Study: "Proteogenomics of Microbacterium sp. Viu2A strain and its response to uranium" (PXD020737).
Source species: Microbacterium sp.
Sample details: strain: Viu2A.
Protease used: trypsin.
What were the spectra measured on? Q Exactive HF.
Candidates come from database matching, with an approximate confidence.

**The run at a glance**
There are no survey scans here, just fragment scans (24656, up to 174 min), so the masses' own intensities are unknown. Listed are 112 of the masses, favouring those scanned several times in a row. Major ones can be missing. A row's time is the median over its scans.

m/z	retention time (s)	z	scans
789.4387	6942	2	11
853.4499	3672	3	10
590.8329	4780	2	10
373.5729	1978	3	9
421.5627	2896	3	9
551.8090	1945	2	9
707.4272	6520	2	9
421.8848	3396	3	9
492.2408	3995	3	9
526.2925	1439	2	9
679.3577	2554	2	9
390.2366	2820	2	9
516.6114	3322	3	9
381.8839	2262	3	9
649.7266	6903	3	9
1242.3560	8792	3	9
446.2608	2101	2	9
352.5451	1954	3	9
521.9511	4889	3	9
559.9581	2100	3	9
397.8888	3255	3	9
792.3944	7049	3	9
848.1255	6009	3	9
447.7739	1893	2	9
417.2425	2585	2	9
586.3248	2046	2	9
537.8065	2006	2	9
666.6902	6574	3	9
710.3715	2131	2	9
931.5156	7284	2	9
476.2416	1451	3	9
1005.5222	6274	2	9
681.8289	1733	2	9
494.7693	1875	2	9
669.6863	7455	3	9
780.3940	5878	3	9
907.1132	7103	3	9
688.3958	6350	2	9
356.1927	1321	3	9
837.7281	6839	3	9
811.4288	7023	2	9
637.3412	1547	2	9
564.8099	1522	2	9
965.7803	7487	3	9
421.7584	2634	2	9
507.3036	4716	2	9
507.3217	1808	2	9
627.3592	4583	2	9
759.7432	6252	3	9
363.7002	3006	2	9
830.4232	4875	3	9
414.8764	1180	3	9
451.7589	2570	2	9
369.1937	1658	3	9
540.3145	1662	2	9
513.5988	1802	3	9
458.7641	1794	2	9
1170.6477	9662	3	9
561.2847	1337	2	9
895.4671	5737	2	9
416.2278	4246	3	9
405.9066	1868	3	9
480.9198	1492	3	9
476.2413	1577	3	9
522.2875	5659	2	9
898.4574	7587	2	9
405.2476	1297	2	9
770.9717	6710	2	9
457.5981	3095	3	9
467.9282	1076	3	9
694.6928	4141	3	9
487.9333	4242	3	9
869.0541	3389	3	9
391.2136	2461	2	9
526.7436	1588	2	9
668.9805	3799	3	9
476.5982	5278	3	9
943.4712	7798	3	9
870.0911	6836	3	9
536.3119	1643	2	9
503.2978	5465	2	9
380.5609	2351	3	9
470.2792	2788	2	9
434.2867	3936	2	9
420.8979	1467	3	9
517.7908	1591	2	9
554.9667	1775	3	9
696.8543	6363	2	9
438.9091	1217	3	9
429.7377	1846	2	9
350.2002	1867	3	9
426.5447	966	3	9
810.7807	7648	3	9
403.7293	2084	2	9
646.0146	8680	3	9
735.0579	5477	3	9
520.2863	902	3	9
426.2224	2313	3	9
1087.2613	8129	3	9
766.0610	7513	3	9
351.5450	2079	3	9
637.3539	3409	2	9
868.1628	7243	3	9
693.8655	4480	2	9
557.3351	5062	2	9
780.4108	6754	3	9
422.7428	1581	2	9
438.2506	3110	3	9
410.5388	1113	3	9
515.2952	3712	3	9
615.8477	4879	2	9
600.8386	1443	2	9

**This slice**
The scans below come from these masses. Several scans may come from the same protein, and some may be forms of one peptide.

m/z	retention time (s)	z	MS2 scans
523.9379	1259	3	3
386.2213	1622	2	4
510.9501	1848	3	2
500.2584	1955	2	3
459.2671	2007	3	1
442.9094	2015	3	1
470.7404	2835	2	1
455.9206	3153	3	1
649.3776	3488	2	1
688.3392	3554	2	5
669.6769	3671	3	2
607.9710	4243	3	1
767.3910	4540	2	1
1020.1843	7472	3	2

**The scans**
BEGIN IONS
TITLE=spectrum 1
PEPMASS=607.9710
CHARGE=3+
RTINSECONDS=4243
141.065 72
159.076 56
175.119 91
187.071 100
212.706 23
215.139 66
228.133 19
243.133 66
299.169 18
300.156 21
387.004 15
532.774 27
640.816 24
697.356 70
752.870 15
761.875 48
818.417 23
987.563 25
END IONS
Peak identities: 175.119 (y1), 532.774 (y8 2+), 640.816 (y10 2+), 697.356 (y11 2+), 761.875 (y12 2+), 818.417 (y13 2+), 187.071 (b2), 300.156 (b3), 752.870 (y12-H2O 2+), 159.076 (a2), 215.139 (int(IT)), 243.133 (int(EL))
Proposed peptide: GELEITDVNREYLDR
Assignment confidence: 90%
From: Glucose-1-phosphate thymidylyltransferase RfbA (rfbA, A0ACD4B2Y3, Microbacterium maritypicum)

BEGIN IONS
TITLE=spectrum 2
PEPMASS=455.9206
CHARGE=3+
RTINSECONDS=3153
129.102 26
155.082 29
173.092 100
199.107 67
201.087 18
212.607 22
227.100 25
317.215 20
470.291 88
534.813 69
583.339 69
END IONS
Peak identities: 470.291 (y8 2+), 534.813 (y9 2+), 583.339 (y10 2+), 201.087 (b2), 173.092 (a2), 199.107 (int(PE-CO)), 227.100 (int(PE))
Proposed peptide: EAPESPLTRLPR
Assignment confidence: 90%
From: ABC transporter ATP-binding protein (F6W70_09615, A0AAD4A036, Microbacterium maritypicum)

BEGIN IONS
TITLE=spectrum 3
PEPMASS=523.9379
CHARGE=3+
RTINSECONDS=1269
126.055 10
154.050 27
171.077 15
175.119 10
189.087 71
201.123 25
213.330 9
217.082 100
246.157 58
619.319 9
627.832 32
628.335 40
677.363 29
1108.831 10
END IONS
Peak identities: 175.119 (y1), 246.157 (y2), 627.832 (y11 2+), 677.363 (y12 2+), 217.082 (b2), 619.319 (y11-NH3 2+), 189.087 (a2), 201.123 (int(VT)), 628.335 (y11 2+ M+1)
Proposed peptide: SEVTVTVRGEHEAR
Assignment confidence: 90%
From: SIMPL domain-containing protein (MLI01_30130, A0A4Y4B8L2, Microbacterium maritypicum)

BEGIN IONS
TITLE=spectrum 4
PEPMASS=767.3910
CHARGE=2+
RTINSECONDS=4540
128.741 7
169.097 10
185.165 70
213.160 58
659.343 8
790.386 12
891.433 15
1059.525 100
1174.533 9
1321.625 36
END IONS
Peak identities: 659.343 (y7), 790.386 (y8), 891.433 (y9), 1059.525 (y11), 1174.533 (y12), 1321.625 (y13), 213.160 (b2), 185.165 (a2), 169.097 (int(PA))
Proposed peptide: IVFDPATMSARPAAS
Assignment confidence: 90%
From: ABC transporter ATP-binding protein (F6W70_09615, A0AAD4A036, Microbacterium maritypicum)

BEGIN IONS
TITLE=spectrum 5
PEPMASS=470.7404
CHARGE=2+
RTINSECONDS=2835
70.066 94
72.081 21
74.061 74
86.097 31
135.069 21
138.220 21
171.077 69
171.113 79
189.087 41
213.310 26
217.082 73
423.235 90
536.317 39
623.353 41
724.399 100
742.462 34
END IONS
Peak identities: 423.235 (y3), 536.317 (y4), 623.353 (y5), 724.399 (y6), 217.082 (b2), 74.061 (a1), 189.087 (a2), 86.097 (immonium L/I)
Proposed peptide: TDTSIFTR
Assignment confidence: 99%
From: HIT domain-containing protein (NMQ05_07875, A0ACD4BAW4, Microbacterium maritypicum)

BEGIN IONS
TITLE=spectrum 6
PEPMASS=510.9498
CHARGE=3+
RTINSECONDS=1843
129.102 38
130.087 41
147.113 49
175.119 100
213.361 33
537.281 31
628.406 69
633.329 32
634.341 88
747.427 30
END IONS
Peak identities: 175.119 (y1), 628.406 (y6), 537.281 (b10 2+), 634.341 (b12-H2O 2+)
Proposed peptide: RADRSTSEGLIVAR
Assignment confidence: 60%
Runners-up: something unlisted - 40%
From: Translation elongation factor Ts (tsf, A0ACD4B1G6, Microbacterium maritypicum), if the peptide is right

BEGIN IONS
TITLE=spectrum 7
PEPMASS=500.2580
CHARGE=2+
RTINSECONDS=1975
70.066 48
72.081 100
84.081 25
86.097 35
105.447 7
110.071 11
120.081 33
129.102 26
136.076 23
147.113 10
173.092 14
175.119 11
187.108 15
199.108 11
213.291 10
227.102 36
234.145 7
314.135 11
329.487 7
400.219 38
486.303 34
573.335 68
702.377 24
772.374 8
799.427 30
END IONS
Peak identities: 175.119 (y1), 486.303 (y4), 573.335 (y5), 702.377 (y6), 799.427 (y7), 400.219 (y7 2+), 173.092 (a2), 199.108 (int(PE-CO)), 227.102 (int(PE)), 314.135 (int(PES)), 70.066 (immonium P), 86.097 (immonium L/I)
Proposed peptide: EAPESPLTR
Assignment confidence: 99%
From: ABC transporter ATP-binding protein (F6W70_09615, A0AAD4A036, Microbacterium maritypicum)

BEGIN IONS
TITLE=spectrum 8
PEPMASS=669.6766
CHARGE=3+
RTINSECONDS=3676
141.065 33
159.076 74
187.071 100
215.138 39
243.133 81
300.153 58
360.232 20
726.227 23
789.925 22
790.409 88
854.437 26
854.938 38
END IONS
Relative to scan 1, the neutral mass is about 185.12 Da heavier. Recurring here: scan 1's b2 and b3. Shifted by that mass, divided by the ion's charge: scan 1's y1 to 360.232 (y3 here), y11 2+ to 789.925 (y13 2+ here), y12 2+ to 854.437 (y14 2+ here).
Peak identities: 360.232 (y3), 789.925 (y13 2+), 854.437 (y14 2+), 187.071 (b2), 300.153 (b3), 159.076 (a2), 215.138 (int(IT)), 243.133 (int(EL)), 854.938 (y14 2+ M+1)
Proposed peptide: GELEITDVNREYLDRGK
Assignment confidence: 90%
From: Glucose-1-phosphate thymidylyltransferase RfbA (rfbA, A0ACD4B2Y3, Microbacterium maritypicum)

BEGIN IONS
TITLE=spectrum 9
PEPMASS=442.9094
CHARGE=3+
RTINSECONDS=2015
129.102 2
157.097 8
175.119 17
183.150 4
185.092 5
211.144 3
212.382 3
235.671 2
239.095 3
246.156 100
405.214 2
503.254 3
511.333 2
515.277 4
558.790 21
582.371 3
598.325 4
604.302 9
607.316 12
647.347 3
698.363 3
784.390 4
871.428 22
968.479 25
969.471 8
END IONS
Peak identities: 175.119 (y1), 246.156 (y2), 515.277 (y9 2+), 558.790 (y10 2+), 607.316 (y11 2+), 405.214 (y11 3+), 211.144 (b2), 183.150 (a2), 157.097 (int(PS-CO)), 185.092 (int(PS))
Proposed peptide: LPSGEIRNVDAR
Assignment confidence: 90%
From: 50S ribosomal protein L2 (rplB, A0ACD4B3S3, Microbacterium maritypicum)

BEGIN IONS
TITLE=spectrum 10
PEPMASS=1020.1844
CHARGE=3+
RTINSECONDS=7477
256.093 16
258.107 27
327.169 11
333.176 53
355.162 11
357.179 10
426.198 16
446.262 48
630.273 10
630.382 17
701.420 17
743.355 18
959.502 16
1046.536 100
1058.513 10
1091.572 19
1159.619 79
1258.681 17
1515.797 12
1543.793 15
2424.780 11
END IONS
Peak identities: 333.176 (y3), 446.262 (y4), 630.382 (y6), 701.420 (y7), 959.502 (y9), 1046.536 (y10), 1159.619 (y11), 1258.681 (y12), 1515.797 (y14), 630.273 (b7), 743.355 (b8), 256.093 (b3-H2O), 355.162 (b4-H2O), 258.107 (int(EQ)), 357.179 (int(VEQ))
Proposed peptide: ADSVDAALAATAGDKSVEQVISEEAAIIGEK
Assignment confidence: 90%
From: Translation elongation factor Ts (tsf, A0ACD4B1G6, Microbacterium maritypicum)

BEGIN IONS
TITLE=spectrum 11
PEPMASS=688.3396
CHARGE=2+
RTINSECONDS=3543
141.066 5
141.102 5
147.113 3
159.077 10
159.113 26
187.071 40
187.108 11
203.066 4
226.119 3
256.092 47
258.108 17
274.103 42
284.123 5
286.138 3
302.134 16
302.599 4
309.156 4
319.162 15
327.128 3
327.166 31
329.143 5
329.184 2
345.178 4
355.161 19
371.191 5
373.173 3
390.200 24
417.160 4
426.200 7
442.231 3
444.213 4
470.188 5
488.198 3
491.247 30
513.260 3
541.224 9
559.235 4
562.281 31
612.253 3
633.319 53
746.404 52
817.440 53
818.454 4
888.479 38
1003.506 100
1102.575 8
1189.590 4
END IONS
Peak identities: 147.113 (y1), 319.162 (y3), 390.200 (y4), 491.247 (y5), 562.281 (y6), 633.319 (y7), 746.404 (y8), 817.440 (y9), 888.479 (y10), 1003.506 (y11), 1102.575 (y12), 187.071 (b2), 274.103 (b3), 373.173 (b4), 488.198 (b5), 559.235 (b6), 302.134 (y3-NH3), 256.092 (b3-H2O), 355.161 (b4-H2O), 470.188 (b5-H2O), 541.224 (b6-H2O), 159.077 (a2), 345.178 (a4), 159.113 (int(SV-CO)), 187.108 (int(SV)), 203.066 (int(DS)), 258.108 (int(DAA)), 286.138 (int(VDA)), 371.191 (int(DAAL)), 417.160 (int(DSVD))
Proposed peptide: ADSVDAALAATAGDK
Assignment confidence: 99%
From: Translation elongation factor Ts (tsf, A0ACD4B1G6, Microbacterium maritypicum)

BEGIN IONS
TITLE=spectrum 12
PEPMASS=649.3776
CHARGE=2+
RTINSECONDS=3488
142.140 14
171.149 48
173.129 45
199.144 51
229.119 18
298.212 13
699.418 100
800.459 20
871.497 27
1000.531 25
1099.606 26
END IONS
Peak identities: 699.418 (y7), 800.459 (y8), 871.497 (y9), 1000.531 (y10), 1099.606 (y11), 199.144 (b2), 298.212 (b3), 171.149 (a2), 229.119 (int(VE))
Proposed peptide: VVVEATPAALATR
Assignment confidence: 90%
From: 6-phosphogluconolactonase (pgl, A0AAD3X5S5, Microbacterium maritypicum)

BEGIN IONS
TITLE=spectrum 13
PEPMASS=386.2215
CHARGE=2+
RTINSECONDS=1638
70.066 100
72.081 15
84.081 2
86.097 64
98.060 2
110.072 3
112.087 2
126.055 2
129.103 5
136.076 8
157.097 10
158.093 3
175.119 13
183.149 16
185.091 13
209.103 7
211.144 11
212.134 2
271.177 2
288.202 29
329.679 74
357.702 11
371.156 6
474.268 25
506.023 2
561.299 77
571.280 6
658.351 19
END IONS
Against scan 9, this peptide measures about 555.28 Da lighter. Recurring here: that scan's b2 and y1. Shifted by that mass, divided by the ion's charge: that scan's y11 2+ to 329.679 (y6 2+ here).
Peak identities: 175.119 (y1), 288.202 (y2), 474.268 (y4), 561.299 (y5), 658.351 (y6), 329.679 (y6 2+), 211.144 (b2), 158.093 (y1-NH3), 271.177 (y2-NH3), 183.149 (a2), 157.097 (int(PS-CO)), 185.091 (int(PS)), 371.156 (int(PSGE)), 70.066 (immonium P), 86.097 (immonium L/I), 112.087 (immonium R-NH3)
Proposed peptide: LPSGEIR
Assignment confidence: 99%
From: 50S ribosomal protein L2 (rplB, A0ACD4B3S3, Microbacterium maritypicum)

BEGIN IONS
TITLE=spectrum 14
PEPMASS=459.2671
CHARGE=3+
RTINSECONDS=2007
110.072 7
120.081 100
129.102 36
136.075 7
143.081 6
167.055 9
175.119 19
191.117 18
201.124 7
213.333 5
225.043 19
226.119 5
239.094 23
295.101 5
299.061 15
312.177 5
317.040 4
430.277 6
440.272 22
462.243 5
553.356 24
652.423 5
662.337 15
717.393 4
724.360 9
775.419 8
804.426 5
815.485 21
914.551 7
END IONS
Peak identities: 440.272 (y3), 553.356 (y4), 652.423 (y5), 815.485 (y6), 914.551 (y7), 724.360 (b6), 129.102 (y1-H2O), 191.117 (a2), 110.072 (immonium H), 120.081 (immonium F), 136.075 (immonium Y)
Proposed peptide: FADKVYVIHRK
Assignment confidence: 99%
From: Thioredoxin reductase (trxB, A0AAD3X076, Microbacterium maritypicum)

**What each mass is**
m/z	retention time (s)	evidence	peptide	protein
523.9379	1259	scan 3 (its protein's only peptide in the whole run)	SEVTVTVRGEHEAR	SIMPL domain-containing protein (A0A4Y4B8L2) (rests on one peptide)
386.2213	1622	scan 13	LPSGEIR	rplB
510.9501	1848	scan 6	RADRSTSEGLIVAR (uncertain)	tsf, if the peptide is right
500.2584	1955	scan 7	EAPESPLTR	ABC transporter ATP-binding protein (A0AAD4A036)
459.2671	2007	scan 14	FADKVYVIHRK	trxB
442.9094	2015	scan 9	LPSGEIRNVDAR	rplB
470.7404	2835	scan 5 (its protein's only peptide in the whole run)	TDTSIFTR	HIT domain-containing protein (A0ACD4BAW4) (rests on one peptide)
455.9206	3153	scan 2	EAPESPLTRLPR	ABC transporter ATP-binding protein (A0AAD4A036)
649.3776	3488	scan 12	VVVEATPAALATR	pgl
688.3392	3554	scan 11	ADSVDAALAATAGDK	tsf
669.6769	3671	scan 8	GELEITDVNREYLDRGK	rfbA
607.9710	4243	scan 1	GELEITDVNREYLDR	rfbA
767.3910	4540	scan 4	IVFDPATMSARPAAS	ABC transporter ATP-binding protein (A0AAD4A036)
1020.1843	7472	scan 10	ADSVDAALAATAGDKSVEQVISEEAAIIGEK	tsf

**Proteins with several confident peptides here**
- Scans 1 and 8: 2 peptides of Glucose-1-phosphate thymidylyltransferase RfbA (rfbA, A0ACD4B2Y3, Microbacterium maritypicum). These scans cover residues 192-208 of its 290 residues.
- Scans 2, 4 and 7: 3 peptides of ABC transporter ATP-binding protein (F6W70_09615, A0AAD4A036, Microbacterium maritypicum). These scans cover residues 342-353 and 628-642 of its 642 residues.
- Scans 9 and 13: 2 peptides of 50S ribosomal protein L2 (rplB, A0ACD4B3S3, Microbacterium maritypicum). These scans cover residues 177-188 of its 279 residues.
- Scans 10 and 11: 2 peptides of Translation elongation factor Ts (tsf, A0ACD4B1G6, Microbacterium maritypicum). These scans cover residues 105-135 of its 275 residues. Scan 6 may belong here too.